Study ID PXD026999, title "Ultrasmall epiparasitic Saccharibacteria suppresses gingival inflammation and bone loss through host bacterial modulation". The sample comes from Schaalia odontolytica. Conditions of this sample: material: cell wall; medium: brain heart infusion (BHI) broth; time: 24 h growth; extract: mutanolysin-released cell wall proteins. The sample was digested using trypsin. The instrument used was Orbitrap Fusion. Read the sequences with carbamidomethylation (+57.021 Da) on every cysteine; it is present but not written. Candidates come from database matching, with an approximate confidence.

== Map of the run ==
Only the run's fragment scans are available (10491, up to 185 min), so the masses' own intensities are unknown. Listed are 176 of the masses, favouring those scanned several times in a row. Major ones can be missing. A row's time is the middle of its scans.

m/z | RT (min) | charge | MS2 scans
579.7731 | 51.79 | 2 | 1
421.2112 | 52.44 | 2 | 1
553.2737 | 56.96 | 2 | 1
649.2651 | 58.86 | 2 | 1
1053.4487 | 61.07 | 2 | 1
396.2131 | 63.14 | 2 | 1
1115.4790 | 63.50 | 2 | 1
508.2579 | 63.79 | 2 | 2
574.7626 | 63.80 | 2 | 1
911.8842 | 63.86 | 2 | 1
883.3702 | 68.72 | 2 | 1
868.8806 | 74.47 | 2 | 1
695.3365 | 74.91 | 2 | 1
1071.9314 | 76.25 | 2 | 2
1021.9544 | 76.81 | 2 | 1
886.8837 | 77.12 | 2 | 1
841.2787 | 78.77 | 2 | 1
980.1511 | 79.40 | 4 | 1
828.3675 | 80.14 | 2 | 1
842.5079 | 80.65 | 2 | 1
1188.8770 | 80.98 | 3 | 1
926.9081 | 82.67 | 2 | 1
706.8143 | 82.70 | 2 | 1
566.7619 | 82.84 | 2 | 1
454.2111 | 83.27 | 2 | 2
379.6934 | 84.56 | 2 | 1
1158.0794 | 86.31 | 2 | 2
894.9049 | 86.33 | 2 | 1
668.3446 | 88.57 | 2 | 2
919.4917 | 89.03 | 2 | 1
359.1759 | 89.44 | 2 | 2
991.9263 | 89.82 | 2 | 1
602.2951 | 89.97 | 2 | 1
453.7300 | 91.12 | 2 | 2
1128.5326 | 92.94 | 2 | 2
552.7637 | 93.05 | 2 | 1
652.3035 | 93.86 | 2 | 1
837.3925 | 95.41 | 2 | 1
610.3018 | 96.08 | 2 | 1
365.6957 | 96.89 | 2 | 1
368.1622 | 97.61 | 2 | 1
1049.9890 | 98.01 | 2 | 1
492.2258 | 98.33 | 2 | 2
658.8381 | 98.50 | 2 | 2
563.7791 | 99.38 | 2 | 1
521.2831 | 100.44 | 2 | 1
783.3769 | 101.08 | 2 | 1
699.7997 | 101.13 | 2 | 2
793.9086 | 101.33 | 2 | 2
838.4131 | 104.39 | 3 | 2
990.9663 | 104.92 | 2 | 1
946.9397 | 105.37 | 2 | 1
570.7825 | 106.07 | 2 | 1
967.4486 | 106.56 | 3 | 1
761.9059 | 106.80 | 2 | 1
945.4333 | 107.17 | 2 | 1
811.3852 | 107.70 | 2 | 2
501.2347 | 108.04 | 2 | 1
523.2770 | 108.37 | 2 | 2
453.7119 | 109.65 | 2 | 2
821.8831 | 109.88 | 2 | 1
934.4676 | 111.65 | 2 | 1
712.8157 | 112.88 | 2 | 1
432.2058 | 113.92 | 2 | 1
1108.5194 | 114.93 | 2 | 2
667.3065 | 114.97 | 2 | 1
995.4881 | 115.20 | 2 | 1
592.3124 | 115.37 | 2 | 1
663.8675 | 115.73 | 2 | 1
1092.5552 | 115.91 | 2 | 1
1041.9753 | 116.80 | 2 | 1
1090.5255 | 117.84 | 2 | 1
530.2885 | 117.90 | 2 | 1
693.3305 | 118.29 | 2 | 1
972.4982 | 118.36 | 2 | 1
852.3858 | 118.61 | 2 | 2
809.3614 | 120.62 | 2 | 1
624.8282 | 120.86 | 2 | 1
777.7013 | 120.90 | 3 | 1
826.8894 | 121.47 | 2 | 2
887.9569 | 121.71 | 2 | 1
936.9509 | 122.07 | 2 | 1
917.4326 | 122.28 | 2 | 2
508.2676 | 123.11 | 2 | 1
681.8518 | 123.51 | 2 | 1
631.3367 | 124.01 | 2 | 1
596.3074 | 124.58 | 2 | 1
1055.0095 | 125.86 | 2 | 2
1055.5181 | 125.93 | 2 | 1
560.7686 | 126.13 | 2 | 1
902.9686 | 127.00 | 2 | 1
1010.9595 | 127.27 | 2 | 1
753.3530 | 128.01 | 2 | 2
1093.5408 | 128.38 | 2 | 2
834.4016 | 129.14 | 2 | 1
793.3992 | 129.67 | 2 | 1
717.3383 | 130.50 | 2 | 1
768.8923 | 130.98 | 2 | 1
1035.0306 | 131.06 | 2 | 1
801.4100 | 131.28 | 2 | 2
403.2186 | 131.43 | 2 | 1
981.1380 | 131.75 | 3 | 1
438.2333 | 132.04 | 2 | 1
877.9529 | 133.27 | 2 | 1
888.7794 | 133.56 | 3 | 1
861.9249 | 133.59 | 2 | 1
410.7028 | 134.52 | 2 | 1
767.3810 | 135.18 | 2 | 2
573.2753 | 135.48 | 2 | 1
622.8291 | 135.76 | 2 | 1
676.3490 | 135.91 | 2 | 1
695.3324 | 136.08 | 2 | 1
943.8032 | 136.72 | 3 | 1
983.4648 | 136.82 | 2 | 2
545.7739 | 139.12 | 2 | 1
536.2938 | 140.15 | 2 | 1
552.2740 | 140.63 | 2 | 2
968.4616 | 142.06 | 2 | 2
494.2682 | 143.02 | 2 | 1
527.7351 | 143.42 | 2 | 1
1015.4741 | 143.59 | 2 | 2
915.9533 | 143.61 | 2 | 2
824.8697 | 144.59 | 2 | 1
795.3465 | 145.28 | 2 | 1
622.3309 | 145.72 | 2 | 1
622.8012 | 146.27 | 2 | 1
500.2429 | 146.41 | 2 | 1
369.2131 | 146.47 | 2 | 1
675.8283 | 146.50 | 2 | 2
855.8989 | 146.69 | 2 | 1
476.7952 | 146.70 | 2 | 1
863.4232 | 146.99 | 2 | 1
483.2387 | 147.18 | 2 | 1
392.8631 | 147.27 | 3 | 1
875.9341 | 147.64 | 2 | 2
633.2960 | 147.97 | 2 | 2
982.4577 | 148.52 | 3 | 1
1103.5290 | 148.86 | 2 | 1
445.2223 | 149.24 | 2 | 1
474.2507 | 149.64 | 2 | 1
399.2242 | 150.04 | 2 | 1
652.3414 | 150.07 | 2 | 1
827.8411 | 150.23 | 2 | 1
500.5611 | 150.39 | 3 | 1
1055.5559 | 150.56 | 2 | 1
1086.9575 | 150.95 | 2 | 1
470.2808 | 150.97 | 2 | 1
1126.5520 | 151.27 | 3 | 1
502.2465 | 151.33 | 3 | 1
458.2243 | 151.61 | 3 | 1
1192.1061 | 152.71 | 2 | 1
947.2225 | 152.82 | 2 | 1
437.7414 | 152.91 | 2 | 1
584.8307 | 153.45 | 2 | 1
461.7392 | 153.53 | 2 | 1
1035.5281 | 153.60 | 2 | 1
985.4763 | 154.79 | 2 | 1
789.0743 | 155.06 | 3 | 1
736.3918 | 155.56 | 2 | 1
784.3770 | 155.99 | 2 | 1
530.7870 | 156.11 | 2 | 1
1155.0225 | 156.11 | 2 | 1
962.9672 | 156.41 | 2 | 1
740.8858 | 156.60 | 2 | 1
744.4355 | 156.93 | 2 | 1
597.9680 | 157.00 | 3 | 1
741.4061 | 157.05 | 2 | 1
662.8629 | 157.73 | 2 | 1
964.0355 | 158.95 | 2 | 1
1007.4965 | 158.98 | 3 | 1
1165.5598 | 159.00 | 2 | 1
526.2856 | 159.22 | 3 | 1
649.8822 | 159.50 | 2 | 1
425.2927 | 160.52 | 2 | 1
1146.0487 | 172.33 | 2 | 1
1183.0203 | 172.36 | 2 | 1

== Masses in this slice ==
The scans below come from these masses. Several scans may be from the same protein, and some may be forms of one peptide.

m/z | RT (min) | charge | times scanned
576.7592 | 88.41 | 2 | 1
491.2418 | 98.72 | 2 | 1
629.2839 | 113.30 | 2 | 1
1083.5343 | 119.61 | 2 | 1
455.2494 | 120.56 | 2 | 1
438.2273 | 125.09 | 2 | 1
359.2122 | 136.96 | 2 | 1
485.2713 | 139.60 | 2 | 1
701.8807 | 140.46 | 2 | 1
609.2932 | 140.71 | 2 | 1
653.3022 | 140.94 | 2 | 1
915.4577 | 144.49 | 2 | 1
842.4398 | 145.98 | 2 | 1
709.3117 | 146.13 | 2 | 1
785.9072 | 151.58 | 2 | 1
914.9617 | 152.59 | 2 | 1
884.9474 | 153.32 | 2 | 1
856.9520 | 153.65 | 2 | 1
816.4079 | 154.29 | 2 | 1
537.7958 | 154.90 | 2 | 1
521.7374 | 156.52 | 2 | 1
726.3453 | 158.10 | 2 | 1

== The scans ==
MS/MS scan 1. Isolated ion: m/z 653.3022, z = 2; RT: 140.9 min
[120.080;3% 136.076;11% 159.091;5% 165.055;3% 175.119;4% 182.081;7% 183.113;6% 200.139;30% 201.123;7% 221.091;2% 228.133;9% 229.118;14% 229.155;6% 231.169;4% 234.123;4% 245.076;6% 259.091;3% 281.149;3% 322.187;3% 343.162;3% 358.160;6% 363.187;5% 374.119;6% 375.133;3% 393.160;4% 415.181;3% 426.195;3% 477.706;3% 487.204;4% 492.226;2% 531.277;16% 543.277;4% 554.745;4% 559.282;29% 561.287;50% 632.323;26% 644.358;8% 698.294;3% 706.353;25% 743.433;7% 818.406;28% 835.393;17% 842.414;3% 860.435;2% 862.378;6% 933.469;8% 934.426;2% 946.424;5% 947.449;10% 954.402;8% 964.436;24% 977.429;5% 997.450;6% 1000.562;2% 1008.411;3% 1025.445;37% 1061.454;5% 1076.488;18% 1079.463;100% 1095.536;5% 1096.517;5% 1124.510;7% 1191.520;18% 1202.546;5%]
Proposed sequence: YGENPHQGAAVY
Chance of being right: 0.65
Protein: Bifunctional purine biosynthesis protein PurH (purH, A0A857ABP6), if the peptide is right
Annotation: 136.08 -> imm(Y) | 182.08 -> y1 | 221.09 -> b2 | 281.15 -> y2 | 477.71 -> b9 2+ | 698.29 -> b6 | 842.41 -> y8 | 954.40 -> b9 | 997.45 -> a10 | 1008.41 -> b10-NH3 | 1025.45 -> b10 | 1096.52 -> a11 | 1124.51 -> b11

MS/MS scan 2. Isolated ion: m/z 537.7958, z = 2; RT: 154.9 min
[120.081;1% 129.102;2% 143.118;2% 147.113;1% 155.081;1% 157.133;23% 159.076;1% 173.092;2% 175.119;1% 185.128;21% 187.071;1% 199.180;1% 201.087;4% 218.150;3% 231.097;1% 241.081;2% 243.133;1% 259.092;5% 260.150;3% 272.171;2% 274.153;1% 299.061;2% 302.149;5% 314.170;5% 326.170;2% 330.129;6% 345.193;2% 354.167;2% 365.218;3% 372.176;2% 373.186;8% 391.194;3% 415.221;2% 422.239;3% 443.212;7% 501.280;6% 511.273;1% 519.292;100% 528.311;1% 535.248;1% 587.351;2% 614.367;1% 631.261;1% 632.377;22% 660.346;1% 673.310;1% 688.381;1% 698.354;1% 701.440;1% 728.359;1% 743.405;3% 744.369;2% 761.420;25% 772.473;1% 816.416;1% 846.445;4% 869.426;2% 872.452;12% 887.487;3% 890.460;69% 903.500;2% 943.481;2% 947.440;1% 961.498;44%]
Proposed sequence: LAEEIPGFAK
Chance of being right: 0.99
Protein: Proline iminopeptidase (pip, A0A6N2S325)
Annotation: 120.08 -> imm(F) | 129.10 -> y1-H2O | 147.11 -> y1 | 155.08 -> internal PG | 157.13 -> a2 | 173.09 -> internal AE-CO | 185.13 -> b2 | 201.09 -> internal AE | 218.15 -> y2 | 231.10 -> internal EE-CO | 241.08 -> internal EE-H2O | 243.13 -> internal EI | 259.09 -> internal EE | 260.15 -> y5 2+ | 302.15 -> internal PGF | 314.17 -> b3 | 330.13 -> internal AEE | 354.17 -> internal EEI-H2O | 365.22 -> y3 | 372.18 -> internal EEI | 373.19 -> internal PGFA | 415.22 -> a4 | 422.24 -> y4 | 443.21 -> b4 | 519.29 -> y5 | 632.38 -> y6 | 743.41 -> y7-H2O | 761.42 -> y7 | 872.45 -> y8-H2O | 890.46 -> y8 | 943.48 -> y9-H2O | 961.50 -> y9

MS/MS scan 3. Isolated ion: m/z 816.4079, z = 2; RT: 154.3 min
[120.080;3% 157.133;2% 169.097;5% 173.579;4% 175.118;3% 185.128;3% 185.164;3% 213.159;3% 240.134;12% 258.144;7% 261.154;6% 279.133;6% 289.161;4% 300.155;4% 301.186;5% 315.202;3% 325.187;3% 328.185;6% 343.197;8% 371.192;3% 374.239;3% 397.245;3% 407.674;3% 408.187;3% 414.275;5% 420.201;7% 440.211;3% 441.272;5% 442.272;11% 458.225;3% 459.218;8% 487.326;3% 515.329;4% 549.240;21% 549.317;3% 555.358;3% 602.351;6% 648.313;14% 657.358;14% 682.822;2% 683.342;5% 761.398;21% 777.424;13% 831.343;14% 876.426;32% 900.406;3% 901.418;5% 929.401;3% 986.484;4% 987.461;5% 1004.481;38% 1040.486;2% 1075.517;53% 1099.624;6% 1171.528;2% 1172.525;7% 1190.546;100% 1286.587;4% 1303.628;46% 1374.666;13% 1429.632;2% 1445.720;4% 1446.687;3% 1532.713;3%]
Proposed sequence: VSAALDAQDLVEMNR
Chance of being right: 0.99
Protein: Glycine/betaine ABC transporter (APY09_03505, A0A0V8RZB9)
Annotation: 157.13 -> internal AL-CO | 169.10 -> b2-H2O | 175.12 -> y1 | 185.13 -> internal AL | 185.16 -> internal LV-CO | 213.16 -> internal LV | 240.13 -> b3-H2O | 258.14 -> b3 | 289.16 -> y2 | 300.16 -> internal ALD | 328.19 -> internal DLV | 343.20 -> internal SAAL | 371.19 -> internal AALD | 420.20 -> y3 | 549.24 -> y4 | 648.31 -> y5 | 761.40 -> y6 | 876.43 -> y7 | 987.46 -> y8-NH3 | 1004.48 -> y8 | 1075.52 -> y9 | 1172.53 -> y10-H2O | 1190.55 -> y10 | 1303.63 -> y11 | 1374.67 -> y12

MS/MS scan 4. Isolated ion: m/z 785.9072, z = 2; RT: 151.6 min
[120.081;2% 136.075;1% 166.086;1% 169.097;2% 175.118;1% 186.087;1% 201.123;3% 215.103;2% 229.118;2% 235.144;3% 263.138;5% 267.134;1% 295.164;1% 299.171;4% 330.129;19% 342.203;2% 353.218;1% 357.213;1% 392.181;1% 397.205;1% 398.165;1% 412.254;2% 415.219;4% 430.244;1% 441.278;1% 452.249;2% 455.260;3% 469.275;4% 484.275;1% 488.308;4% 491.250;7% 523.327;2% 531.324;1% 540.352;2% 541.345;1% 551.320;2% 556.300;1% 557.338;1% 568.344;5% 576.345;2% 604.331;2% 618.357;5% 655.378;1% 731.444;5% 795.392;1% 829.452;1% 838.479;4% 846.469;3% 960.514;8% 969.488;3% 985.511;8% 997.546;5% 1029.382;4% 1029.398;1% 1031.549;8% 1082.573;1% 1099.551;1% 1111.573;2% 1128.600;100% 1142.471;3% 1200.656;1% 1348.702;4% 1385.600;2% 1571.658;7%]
Proposed sequence: VDDIPANDLSAITAR
Chance of being right: 0.99
Protein: Threonine synthase (APY09_03890, A0A0V8RZJ4)
Annotation: 169.10 -> internal PA | 175.12 -> y1 | 186.09 -> internal AN | 201.12 -> internal LS | 215.10 -> b2 | 229.12 -> internal DI | 330.13 -> b3 | 357.21 -> internal AITA | 398.17 -> internal PAND | 415.22 -> y8-NH3 2+ | 531.32 -> y5 | 618.36 -> y6 | 731.44 -> y7 | 829.45 -> y8-NH3 | 846.47 -> y8 | 960.51 -> y9 | 1031.55 -> y10 | 1111.57 -> y11-NH3 | 1128.60 -> y11

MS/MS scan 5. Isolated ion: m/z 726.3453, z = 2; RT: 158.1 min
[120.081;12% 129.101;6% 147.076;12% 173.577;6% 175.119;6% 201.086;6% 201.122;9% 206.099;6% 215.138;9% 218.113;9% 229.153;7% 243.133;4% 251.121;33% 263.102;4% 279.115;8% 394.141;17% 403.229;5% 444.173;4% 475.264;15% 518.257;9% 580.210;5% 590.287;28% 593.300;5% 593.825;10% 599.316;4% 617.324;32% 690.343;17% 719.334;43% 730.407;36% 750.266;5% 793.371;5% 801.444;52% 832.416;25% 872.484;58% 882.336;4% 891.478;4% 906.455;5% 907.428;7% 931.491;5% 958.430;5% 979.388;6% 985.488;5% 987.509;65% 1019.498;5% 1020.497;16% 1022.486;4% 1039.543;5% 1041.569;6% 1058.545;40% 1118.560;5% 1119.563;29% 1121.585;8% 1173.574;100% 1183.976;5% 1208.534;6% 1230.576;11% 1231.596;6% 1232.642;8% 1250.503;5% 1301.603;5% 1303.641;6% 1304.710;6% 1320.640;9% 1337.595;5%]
Proposed sequence: MFDADAAIVDEVR
Chance of being right: 0.99
Protein: Transketolase (FOC40_05990, A0A857A7B5)
Annotation: 120.08 -> imm(F) | 175.12 -> y1 | 251.12 -> a2 | 263.10 -> internal FD | 279.12 -> b2 | 394.14 -> b3 | 403.23 -> y3 | 518.26 -> y4 | 580.21 -> b5 | 599.32 -> y5-H2O | 617.32 -> y5 | 730.41 -> y6 | 801.44 -> y7 | 872.48 -> y8 | 987.51 -> y9 | 1058.55 -> y10 | 1173.57 -> y11 | 1320.64 -> y12

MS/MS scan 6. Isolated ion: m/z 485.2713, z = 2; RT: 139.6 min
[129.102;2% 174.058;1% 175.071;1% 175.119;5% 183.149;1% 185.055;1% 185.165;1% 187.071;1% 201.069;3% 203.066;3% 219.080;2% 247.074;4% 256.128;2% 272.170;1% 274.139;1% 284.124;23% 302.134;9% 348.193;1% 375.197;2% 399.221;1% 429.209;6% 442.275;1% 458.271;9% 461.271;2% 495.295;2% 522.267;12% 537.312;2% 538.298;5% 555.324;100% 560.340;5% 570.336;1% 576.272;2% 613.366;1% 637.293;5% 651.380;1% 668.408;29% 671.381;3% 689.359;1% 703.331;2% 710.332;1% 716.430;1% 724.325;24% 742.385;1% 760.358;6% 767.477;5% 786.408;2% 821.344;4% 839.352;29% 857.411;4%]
Proposed sequence: DSVLPPSVR
Chance of being right: 0.99
Protein: Transketolase (FOC40_05990, A0A857A7B5)
Annotation: 175.07 -> a2 | 175.12 -> y1 | 185.06 -> b2-H2O | 203.07 -> b2 | 274.14 -> a3 | 284.12 -> b3-H2O | 302.13 -> b3 | 458.27 -> y4 | 537.31 -> y5-H2O | 538.30 -> y5-NH3 | 555.32 -> y5 | 651.38 -> y6-NH3 | 668.41 -> y6 | 767.48 -> y7

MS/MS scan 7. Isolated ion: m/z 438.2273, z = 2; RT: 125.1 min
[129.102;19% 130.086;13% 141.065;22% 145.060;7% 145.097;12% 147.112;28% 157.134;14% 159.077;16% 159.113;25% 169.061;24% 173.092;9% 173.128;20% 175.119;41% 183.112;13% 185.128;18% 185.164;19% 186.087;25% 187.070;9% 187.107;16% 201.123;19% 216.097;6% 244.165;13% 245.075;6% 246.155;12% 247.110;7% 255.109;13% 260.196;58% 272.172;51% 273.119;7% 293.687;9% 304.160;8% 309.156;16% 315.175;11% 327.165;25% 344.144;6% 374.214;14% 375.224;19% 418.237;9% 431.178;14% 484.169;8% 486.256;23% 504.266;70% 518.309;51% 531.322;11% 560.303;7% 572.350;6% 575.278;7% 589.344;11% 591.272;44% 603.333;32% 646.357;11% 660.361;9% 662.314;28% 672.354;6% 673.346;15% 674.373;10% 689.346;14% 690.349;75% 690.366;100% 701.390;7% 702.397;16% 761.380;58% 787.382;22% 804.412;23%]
Proposed sequence: ANSVEDLK
Chance of being right: 0.99
Protein: Threonine synthase (APY09_03890, A0A0V8RZJ4)
Annotation: 129.10 -> y1-H2O | 130.09 -> y1-NH3 | 147.11 -> y1 | 169.06 -> b2-NH3 | 186.09 -> b2 | 255.11 -> b3-H2O | 260.20 -> y2 | 273.12 -> b3 | 344.14 -> internal VED | 375.22 -> y3 | 431.18 -> internal SVED | 486.26 -> y4-H2O | 504.27 -> y4 | 603.33 -> y5 | 672.35 -> y6-H2O | 673.35 -> y6-NH3 | 690.37 -> y6 | 787.38 -> y7-NH3 | 804.41 -> y7

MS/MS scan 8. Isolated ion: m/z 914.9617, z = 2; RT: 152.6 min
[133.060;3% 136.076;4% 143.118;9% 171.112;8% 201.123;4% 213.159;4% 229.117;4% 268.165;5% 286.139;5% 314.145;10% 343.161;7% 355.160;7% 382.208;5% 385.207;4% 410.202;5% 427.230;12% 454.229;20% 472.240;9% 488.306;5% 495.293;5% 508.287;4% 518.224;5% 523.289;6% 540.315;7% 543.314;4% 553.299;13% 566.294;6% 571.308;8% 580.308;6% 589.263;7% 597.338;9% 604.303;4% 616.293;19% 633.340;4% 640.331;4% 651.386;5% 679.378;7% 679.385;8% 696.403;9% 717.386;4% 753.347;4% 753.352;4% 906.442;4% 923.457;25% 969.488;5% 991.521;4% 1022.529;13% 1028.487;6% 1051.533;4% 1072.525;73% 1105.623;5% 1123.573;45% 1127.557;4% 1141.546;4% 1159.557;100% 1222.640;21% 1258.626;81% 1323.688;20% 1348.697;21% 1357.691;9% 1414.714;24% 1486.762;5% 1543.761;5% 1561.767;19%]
Proposed sequence: VSVEGVVSPEELAESAAR
Chance of being right: 0.90
Protein: Na(+)/serine-threonine symporter (sstT, A0A2X0UIQ0)
Annotation: 201.12 -> internal VE-CO | 229.12 -> internal VE | 268.17 -> b3-H2O | 286.14 -> internal VEG | 385.21 -> internal VEGV | 454.23 -> b5-H2O | 472.24 -> b5 | 543.31 -> a6 | 553.30 -> b6-H2O | 571.31 -> b6 | 604.30 -> y6 | 717.39 -> y7 | 1072.53 -> y10 | 1141.55 -> y11-H2O | 1159.56 -> y11 | 1258.63 -> y12 | 1357.69 -> y13 | 1414.71 -> y14 | 1543.76 -> y15

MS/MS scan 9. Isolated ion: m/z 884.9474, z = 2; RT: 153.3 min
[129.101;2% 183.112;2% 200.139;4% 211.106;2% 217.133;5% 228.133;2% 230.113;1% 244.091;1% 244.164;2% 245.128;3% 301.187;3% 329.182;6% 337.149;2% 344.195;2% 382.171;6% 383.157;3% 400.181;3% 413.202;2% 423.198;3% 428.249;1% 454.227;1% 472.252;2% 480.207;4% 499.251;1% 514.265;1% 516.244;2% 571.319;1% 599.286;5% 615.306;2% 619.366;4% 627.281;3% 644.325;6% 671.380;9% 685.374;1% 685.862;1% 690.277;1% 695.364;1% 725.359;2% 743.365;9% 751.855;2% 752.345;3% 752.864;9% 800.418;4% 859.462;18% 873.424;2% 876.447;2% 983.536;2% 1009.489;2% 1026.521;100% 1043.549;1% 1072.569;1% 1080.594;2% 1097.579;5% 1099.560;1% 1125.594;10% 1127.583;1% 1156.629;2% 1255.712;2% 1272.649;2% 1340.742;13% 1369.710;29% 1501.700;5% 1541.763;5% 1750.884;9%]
Proposed sequence: QVGDPFVPEEPTQAVR
Chance of being right: 0.90
Protein: Ribosomal RNA small subunit methyltransferase G (rsmG, A0A0V8RYZ2)
Annotation: 200.14 -> a2 | 211.11 -> b2-NH3 | 217.13 -> internal PF-CO | 228.13 -> b2 | 230.11 -> internal TQ | 245.13 -> internal PF | 344.20 -> internal PFV | 382.17 -> b4-H2O | 383.16 -> b4-NH3 | 400.18 -> b4 | 480.21 -> b5-NH3 | 627.28 -> b6-NH3 | 671.38 -> y6 | 725.36 -> b7-H2O | 743.37 -> b7 | 800.42 -> y7 | 876.45 -> parent-NH3 2+ | 1009.49 -> y9-NH3 | 1026.52 -> y9 | 1125.59 -> y10 | 1272.65 -> y11 | 1369.71 -> y12 | 1541.76 -> y14

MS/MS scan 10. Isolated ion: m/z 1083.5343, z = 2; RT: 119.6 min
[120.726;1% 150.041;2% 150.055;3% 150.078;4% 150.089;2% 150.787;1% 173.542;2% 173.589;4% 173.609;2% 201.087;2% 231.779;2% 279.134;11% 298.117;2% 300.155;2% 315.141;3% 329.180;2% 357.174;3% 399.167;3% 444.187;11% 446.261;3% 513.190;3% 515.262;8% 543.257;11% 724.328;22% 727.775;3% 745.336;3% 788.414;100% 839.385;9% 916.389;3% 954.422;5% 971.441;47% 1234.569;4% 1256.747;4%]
Proposed sequence: no confident match

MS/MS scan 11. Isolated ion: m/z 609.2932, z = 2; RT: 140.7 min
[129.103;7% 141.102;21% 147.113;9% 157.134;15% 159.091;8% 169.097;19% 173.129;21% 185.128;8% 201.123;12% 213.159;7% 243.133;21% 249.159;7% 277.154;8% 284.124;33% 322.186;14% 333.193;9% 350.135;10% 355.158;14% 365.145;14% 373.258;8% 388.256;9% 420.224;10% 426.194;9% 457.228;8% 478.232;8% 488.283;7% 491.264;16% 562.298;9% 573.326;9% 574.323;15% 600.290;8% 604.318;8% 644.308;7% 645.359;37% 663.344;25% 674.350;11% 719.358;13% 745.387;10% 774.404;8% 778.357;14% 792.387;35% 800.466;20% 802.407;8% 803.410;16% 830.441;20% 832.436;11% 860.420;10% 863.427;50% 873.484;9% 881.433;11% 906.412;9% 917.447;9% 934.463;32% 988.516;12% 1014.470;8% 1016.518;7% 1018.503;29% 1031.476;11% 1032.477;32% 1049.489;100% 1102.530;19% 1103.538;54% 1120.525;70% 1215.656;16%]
Proposed sequence: PADAAETAASWK
Chance of being right: 0.99
Protein: Transketolase (FOC40_05990, A0A857A7B5)
Annotation: 129.10 -> y1-H2O | 141.10 -> a2 | 147.11 -> y1 | 159.09 -> imm(W) | 169.10 -> b2 | 284.12 -> b3 | 333.19 -> y2 | 355.16 -> b4 | 420.22 -> y3 | 426.19 -> b5 | 491.26 -> y4 | 562.30 -> y5 | 600.29 -> parent-H2O 2+ | 663.34 -> y6 | 792.39 -> y7 | 863.43 -> y8 | 934.46 -> y9 | 1031.48 -> y10-H2O | 1049.49 -> y10 | 1120.53 -> y11

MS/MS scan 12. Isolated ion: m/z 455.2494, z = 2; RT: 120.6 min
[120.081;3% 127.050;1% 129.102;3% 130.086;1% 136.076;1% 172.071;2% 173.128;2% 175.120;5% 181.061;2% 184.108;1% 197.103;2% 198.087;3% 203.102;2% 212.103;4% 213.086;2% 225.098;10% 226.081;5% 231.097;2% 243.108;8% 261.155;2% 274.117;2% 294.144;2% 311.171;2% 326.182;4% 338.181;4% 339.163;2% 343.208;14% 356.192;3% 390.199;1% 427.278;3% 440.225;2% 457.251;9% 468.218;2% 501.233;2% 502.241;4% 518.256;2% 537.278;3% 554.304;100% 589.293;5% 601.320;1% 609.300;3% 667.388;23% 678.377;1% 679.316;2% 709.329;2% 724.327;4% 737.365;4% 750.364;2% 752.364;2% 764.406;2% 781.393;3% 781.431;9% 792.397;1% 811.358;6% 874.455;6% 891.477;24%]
Proposed sequence: QNLPNPAR
Chance of being right: 0.99
Protein: Transketolase (FOC40_05990, A0A857A7B5)
Annotation: 175.12 -> y1 | 184.11 -> internal PN-CO | 212.10 -> internal PN | 225.10 -> b2-H2O | 226.08 -> b2-NH3 | 243.11 -> b2 | 326.18 -> y3-NH3 | 338.18 -> b3-H2O | 339.16 -> b3-NH3 | 343.21 -> y3 | 356.19 -> b3 | 440.23 -> y4-NH3 | 457.25 -> y4 | 537.28 -> y5-NH3 | 554.30 -> y5 | 667.39 -> y6 | 764.41 -> y7-NH3 | 781.43 -> y7

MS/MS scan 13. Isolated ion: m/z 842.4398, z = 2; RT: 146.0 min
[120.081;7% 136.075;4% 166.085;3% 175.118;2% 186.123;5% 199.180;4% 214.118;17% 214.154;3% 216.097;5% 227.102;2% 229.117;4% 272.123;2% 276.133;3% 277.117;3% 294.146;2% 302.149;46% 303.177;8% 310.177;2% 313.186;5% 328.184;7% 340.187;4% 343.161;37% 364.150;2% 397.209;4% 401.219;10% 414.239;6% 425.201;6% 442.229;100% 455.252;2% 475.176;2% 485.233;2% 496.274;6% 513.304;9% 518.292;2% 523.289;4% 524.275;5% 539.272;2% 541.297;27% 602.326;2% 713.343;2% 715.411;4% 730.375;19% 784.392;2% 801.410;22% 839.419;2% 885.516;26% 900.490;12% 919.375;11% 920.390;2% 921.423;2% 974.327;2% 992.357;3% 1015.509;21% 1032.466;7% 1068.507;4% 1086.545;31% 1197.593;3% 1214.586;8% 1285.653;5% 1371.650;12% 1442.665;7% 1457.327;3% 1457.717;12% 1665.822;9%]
Proposed sequence: ILGDAQADVAPDETIR
Chance of being right: 0.90
Protein: Serine/threonine-protein phosphatase (CYJ22_07555, A0A2I1HYW5)
Annotation: 175.12 -> y1 | 199.18 -> a2 | 442.23 -> y8-NH3 2+ | 518.29 -> y4 | 713.34 -> y6-NH3 | 730.38 -> y6 | 784.39 -> b8 | 801.41 -> y7 | 900.49 -> y8 | 1015.51 -> y9 | 1086.55 -> y10 | 1197.59 -> y11-NH3 | 1214.59 -> y11 | 1285.65 -> y12

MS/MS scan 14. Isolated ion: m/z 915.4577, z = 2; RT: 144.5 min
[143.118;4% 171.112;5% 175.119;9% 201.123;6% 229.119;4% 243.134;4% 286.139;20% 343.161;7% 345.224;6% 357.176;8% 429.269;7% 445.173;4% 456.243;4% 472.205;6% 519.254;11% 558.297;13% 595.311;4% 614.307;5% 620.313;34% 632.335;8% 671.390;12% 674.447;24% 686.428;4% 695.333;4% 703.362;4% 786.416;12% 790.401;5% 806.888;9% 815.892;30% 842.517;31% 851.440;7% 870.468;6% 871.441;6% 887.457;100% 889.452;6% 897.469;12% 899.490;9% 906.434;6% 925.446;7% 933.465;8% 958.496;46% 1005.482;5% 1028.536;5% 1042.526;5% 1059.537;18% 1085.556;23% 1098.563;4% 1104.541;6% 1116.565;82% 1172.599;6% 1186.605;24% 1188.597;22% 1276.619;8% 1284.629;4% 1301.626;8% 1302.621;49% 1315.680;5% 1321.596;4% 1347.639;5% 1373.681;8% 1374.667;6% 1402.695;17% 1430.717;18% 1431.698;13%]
Proposed sequence: GIDLGADAGTAPSALGTGER at M+1
Chance of being right: 0.50
Lower-ranked matches: GLDLGADAGTAPSALGTGER at M+1 (confidence 0.50)
The sequence fits with Ile and with Leu.
Protein: Hydroxymethylbilane synthase (APY09_02805, A0A0V8RZ21)
Annotation, taking the likeliest candidate: 143.12 -> a2 | 171.11 -> b2 | 175.12 -> y1 | 201.12 -> internal ID-CO | 229.12 -> internal ID | 286.14 -> b3 | 357.18 -> internal DLGA | 456.24 -> b5 | 519.25 -> y5 | 632.34 -> y6 | 695.33 -> b8-H2O | 703.36 -> y7 | 790.40 -> y8 | 887.46 -> y9 | 906.43 -> parent-NH3 2+ | 958.50 -> y10 | 1042.53 -> y11-NH3 | 1059.54 -> y11 | 1098.56 -> y12-H2O | 1116.57 -> y12 | 1284.63 -> y14-H2O | 1302.62 -> y14 | 1373.68 -> y15

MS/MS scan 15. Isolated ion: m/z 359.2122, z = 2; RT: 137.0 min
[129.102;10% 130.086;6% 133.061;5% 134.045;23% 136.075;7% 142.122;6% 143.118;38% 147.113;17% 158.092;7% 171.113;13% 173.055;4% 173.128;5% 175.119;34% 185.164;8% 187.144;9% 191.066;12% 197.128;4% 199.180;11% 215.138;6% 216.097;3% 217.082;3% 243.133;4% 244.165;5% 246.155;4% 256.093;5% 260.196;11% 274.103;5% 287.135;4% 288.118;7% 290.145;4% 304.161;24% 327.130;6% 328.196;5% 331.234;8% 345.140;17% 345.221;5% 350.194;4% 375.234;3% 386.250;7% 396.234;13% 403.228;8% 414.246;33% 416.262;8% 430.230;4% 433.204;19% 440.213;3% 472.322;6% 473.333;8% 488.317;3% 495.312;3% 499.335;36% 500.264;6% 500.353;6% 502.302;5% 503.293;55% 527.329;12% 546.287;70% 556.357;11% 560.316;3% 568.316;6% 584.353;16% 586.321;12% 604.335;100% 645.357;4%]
Proposed sequence: LGSEALK
Chance of being right: 0.95
Protein: Transketolase (FOC40_05990, A0A857A7B5)
Annotation: 129.10 -> y1-H2O | 130.09 -> y1-NH3 | 143.12 -> a2 | 147.11 -> y1 | 171.11 -> b2 | 256.09 -> internal GSE-H2O | 260.20 -> y2 | 274.10 -> internal GSE | 288.12 -> internal SEA | 331.23 -> y3 | 345.14 -> internal GSEA | 440.21 -> b5-H2O | 586.32 -> y6-H2O | 604.34 -> y6

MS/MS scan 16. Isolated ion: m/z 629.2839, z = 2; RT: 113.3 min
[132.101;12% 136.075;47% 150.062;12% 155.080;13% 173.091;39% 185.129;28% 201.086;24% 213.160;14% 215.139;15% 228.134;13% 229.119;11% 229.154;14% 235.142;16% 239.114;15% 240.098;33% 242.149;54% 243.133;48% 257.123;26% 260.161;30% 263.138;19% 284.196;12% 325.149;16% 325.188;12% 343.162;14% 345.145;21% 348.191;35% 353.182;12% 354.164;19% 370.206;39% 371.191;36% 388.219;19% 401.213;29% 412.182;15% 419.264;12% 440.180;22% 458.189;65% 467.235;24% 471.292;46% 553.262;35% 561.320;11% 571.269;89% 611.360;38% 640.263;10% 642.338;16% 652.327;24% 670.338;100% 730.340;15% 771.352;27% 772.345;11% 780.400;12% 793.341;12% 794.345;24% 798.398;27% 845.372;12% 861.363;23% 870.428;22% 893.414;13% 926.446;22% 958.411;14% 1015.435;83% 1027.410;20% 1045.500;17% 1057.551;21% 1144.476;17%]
Proposed sequence: IEGPSEEDPER
Chance of being right: 0.80
Protein: MBL fold metallo-hydrolase (CYJ22_07270, A0A2I1HZ51), if the peptide is right
Annotation: 215.14 -> a2 | 243.13 -> b2 | 401.21 -> y3 | 861.36 -> y7 | 958.41 -> y8 | 1015.44 -> y9 | 1144.48 -> y10

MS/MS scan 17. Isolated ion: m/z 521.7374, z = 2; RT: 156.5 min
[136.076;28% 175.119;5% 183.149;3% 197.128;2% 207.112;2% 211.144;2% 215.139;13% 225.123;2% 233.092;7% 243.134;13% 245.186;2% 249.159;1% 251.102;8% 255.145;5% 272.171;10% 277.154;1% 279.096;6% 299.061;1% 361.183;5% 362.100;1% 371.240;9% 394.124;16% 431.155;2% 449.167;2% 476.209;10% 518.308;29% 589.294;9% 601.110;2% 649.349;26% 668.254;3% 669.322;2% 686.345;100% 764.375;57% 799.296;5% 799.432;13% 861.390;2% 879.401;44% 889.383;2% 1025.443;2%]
Proposed sequence: YDDMFVPR
Chance of being right: 0.99
Protein: Proline iminopeptidase (pip, A0A6N2S325)
Annotation: 136.08 -> imm(Y) | 175.12 -> y1 | 197.13 -> internal VP | 251.10 -> a2 | 255.15 -> y2-NH3 | 272.17 -> y2 | 279.10 -> b2 | 362.10 -> internal DDM | 371.24 -> y3 | 394.12 -> b3 | 518.31 -> y4 | 649.35 -> y5 | 764.38 -> y6 | 861.39 -> y7-H2O | 879.40 -> y7

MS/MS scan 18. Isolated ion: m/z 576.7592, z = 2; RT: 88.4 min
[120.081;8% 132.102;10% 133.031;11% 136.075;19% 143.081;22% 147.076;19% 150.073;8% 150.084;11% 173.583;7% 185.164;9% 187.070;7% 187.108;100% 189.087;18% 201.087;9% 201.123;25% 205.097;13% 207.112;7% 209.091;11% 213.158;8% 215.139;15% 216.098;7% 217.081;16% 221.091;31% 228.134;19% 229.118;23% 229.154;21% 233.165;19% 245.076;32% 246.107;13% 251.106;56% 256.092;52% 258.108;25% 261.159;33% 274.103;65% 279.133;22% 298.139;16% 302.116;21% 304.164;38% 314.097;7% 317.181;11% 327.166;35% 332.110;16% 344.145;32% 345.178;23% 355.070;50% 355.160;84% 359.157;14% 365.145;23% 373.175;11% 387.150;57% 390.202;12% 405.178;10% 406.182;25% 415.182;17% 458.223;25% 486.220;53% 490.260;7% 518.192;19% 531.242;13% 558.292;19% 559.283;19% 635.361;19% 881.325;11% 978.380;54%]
Proposed sequence: AADEVIDTSTM
Chance of being right: 0.75
Protein: RNase adapter RapZ (CYJ22_00575, A0A2I1I2T1), if the peptide is right
Annotation: 143.08 -> b2 | 251.11 -> y2 | 258.11 -> b3 | 359.16 -> a4 | 387.15 -> b4 | 458.22 -> a5 | 486.22 -> b5

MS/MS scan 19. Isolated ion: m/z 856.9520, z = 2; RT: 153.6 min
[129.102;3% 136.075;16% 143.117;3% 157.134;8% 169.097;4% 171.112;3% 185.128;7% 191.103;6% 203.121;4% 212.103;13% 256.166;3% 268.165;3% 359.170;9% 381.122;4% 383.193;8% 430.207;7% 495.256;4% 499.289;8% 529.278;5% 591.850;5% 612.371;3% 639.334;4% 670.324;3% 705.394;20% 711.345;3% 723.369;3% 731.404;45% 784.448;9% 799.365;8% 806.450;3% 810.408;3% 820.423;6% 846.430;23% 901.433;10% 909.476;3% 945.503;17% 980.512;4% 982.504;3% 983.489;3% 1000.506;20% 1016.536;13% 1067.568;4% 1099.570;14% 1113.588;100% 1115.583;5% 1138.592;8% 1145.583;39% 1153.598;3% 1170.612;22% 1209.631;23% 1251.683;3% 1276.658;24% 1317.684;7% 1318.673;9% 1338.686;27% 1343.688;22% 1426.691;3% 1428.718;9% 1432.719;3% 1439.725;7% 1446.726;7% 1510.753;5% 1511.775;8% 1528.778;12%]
Proposed sequence: AIPNFAVVRPADAAETA
Chance of being right: 0.99
Protein: Transketolase (FOC40_05990, A0A857A7B5)
Annotation: 157.13 -> a2 | 185.13 -> b2 | 191.10 -> y2 | 901.43 -> y9 | 982.50 -> y10-H2O | 983.49 -> y10-NH3 | 1000.51 -> y10 | 1099.57 -> y11 | 1153.60 -> y12-NH3 | 1170.61 -> y12 | 1251.68 -> b12 | 1317.68 -> y13 | 1510.75 -> y15-H2O | 1528.78 -> y15

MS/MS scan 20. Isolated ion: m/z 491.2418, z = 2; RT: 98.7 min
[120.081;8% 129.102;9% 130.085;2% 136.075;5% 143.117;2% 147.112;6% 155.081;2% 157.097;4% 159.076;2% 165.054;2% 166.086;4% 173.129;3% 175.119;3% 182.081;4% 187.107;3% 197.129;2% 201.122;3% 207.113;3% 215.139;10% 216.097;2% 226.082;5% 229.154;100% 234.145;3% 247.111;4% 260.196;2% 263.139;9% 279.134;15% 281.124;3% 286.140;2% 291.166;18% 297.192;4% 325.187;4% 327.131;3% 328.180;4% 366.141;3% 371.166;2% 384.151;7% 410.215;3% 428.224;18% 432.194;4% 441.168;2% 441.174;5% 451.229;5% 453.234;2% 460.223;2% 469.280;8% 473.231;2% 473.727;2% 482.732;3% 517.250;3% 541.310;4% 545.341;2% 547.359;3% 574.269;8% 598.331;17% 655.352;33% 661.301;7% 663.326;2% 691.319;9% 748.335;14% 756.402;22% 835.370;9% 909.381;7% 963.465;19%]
Proposed sequence: [-17.0265]-QNTGGIHGSK
Chance of being right: 0.99
Protein: Transketolase (FOC40_05990, A0A857A7B5)
Annotation: 129.10 -> y1-H2O | 130.09 -> y1-NH3 | 147.11 -> y1 | 216.10 -> internal TGG | 226.08 -> b2 | 234.15 -> y2 | 291.17 -> y3 | 327.13 -> b3 | 328.18 -> y7 2+ | 366.14 -> b4-H2O | 384.15 -> b4 | 410.22 -> y4-H2O | 428.22 -> y4 | 441.17 -> b5 | 482.73 -> parent-NH3 2+ | 541.31 -> y5 | 598.33 -> y6 | 655.35 -> y7 | 691.32 -> b7 | 748.34 -> b8 | 756.40 -> y8 | 835.37 -> b9

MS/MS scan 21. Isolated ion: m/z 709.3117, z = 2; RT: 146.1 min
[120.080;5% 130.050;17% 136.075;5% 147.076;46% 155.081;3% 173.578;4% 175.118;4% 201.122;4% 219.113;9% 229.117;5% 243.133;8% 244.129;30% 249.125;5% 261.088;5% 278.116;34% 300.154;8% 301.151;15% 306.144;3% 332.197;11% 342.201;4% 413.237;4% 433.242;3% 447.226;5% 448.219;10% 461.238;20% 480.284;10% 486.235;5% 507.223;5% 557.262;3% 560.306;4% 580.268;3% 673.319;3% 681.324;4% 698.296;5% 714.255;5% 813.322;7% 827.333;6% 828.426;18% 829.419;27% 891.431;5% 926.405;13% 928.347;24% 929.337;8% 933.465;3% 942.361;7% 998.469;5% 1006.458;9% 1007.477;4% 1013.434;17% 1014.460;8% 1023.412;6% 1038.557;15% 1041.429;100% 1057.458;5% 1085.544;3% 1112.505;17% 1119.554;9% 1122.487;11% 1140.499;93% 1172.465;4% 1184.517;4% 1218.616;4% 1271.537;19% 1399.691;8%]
Proposed sequence: VDGGMTHDDLVMQ
Chance of being right: 0.99
Protein: Glycerol kinase (glpK, A0A0V8RY90)
Annotation: 130.05 -> y1-NH3 | 147.08 -> y1 | 201.12 -> internal DL-CO | 229.12 -> internal DL | 244.13 -> a3 | 261.09 -> y2-NH3 | 278.12 -> y2 | 698.30 -> b7 | 813.32 -> b8 | 928.35 -> b9 | 1013.43 -> a10 | 1023.41 -> b10-H2O | 1041.43 -> b10 | 1112.51 -> a11 | 1122.49 -> b11-H2O | 1140.50 -> b11 | 1271.54 -> b12

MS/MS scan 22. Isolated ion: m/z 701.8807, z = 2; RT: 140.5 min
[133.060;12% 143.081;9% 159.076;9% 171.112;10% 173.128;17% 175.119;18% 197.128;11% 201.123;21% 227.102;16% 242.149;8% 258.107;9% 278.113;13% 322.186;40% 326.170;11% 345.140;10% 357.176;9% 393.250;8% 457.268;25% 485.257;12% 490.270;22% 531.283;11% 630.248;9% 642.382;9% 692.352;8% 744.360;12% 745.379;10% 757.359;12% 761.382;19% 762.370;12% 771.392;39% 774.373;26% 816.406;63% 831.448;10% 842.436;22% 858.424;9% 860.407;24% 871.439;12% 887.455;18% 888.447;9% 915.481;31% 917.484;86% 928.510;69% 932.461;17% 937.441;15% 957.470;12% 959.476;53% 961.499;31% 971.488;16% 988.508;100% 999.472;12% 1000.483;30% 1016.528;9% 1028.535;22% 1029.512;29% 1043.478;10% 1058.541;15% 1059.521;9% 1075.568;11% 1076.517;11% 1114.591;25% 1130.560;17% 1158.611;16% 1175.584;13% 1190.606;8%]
Proposed sequence: AATGITIENVEQR at M+1
Chance of being right: 0.90
Protein: Long-chain fatty acid--CoA ligase (APY09_07990, A0A0V8RRA9)
Annotation: 143.08 -> b2 | 175.12 -> y1 | 531.28 -> y4 | 692.35 -> parent-H2O 2+ | 757.36 -> y6-NH3 | 774.37 -> y6 | 871.44 -> b9 | 887.46 -> y7 | 971.49 -> y8-NH3 | 988.51 -> y8 | 1158.61 -> y10

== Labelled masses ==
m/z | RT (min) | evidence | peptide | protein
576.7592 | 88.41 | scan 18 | AADEVIDTSTM (uncertain) | RNase adapter RapZ (A0A2I1I2T1), if the peptide is right
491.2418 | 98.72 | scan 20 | [-17.0265]-QNTGGIHGSK | Transketolase (A0A857A7B5)
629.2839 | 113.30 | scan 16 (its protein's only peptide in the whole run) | IEGPSEEDPER (uncertain) | MBL fold metallo-hydrolase (A0A2I1HZ51), if the peptide is right (rests on one peptide)
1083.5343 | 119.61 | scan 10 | unknown | -
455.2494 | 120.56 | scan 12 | QNLPNPAR | Transketolase (A0A857A7B5)
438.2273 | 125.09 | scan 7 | ANSVEDLK | Threonine synthase (A0A0V8RZJ4)
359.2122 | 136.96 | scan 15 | LGSEALK | Transketolase (A0A857A7B5)
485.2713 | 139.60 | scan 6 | DSVLPPSVR | Transketolase (A0A857A7B5)
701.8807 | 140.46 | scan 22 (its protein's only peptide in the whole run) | AATGITIENVEQR at M+1 | Long-chain fatty acid--CoA ligase (A0A0V8RRA9) (rests on one peptide)
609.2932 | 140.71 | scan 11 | PADAAETAASWK | Transketolase (A0A857A7B5)
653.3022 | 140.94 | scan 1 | YGENPHQGAAVY (uncertain) | purH, if the peptide is right
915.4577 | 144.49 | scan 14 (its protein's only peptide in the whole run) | GIDLGADAGTAPSALGTGER at M+1 (I or L uncertain) | Hydroxymethylbilane synthase (A0A0V8RZ21) (rests on one peptide)
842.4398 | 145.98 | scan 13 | ILGDAQADVAPDETIR | Serine/threonine-protein phosphatase (A0A2I1HYW5)
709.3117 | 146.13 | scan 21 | VDGGMTHDDLVMQ | glpK
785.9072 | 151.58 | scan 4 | VDDIPANDLSAITAR | Threonine synthase (A0A0V8RZJ4)
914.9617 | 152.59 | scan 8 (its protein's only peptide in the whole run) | VSVEGVVSPEELAESAAR | sstT (rests on one peptide)
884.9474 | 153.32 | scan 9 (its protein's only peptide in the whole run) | QVGDPFVPEEPTQAVR | rsmG (rests on one peptide)
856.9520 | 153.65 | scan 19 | AIPNFAVVRPADAAETA | Transketolase (A0A857A7B5)
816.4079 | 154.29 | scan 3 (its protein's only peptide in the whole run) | VSAALDAQDLVEMNR | Glycine/betaine ABC transporter (A0A0V8RZB9) (rests on one peptide)
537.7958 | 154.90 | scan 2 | LAEEIPGFAK | pip
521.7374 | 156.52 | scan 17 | YDDMFVPR | pip
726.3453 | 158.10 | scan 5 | MFDADAAIVDEVR | Transketolase (A0A857A7B5)

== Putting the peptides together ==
- Scans 2 and 17: 2 peptides of Proline iminopeptidase (pip, A0A6N2S325). These scans cover residues 311-320 and 387-394 of its 436 residues.
- Scans 4 and 7: 2 peptides of Threonine synthase (APY09_03890, A0A0V8RZJ4). These scans cover residues 69-83 and 467-474 of its 485 residues.
- Scans 5, 6, 11, 12, 15, 19 and 20: 7 peptides of Transketolase (FOC40_05990, A0A857A7B5). These scans cover residues 303-319, 332-344, 540-560, 576-583 and 657-665 of its 727 residues.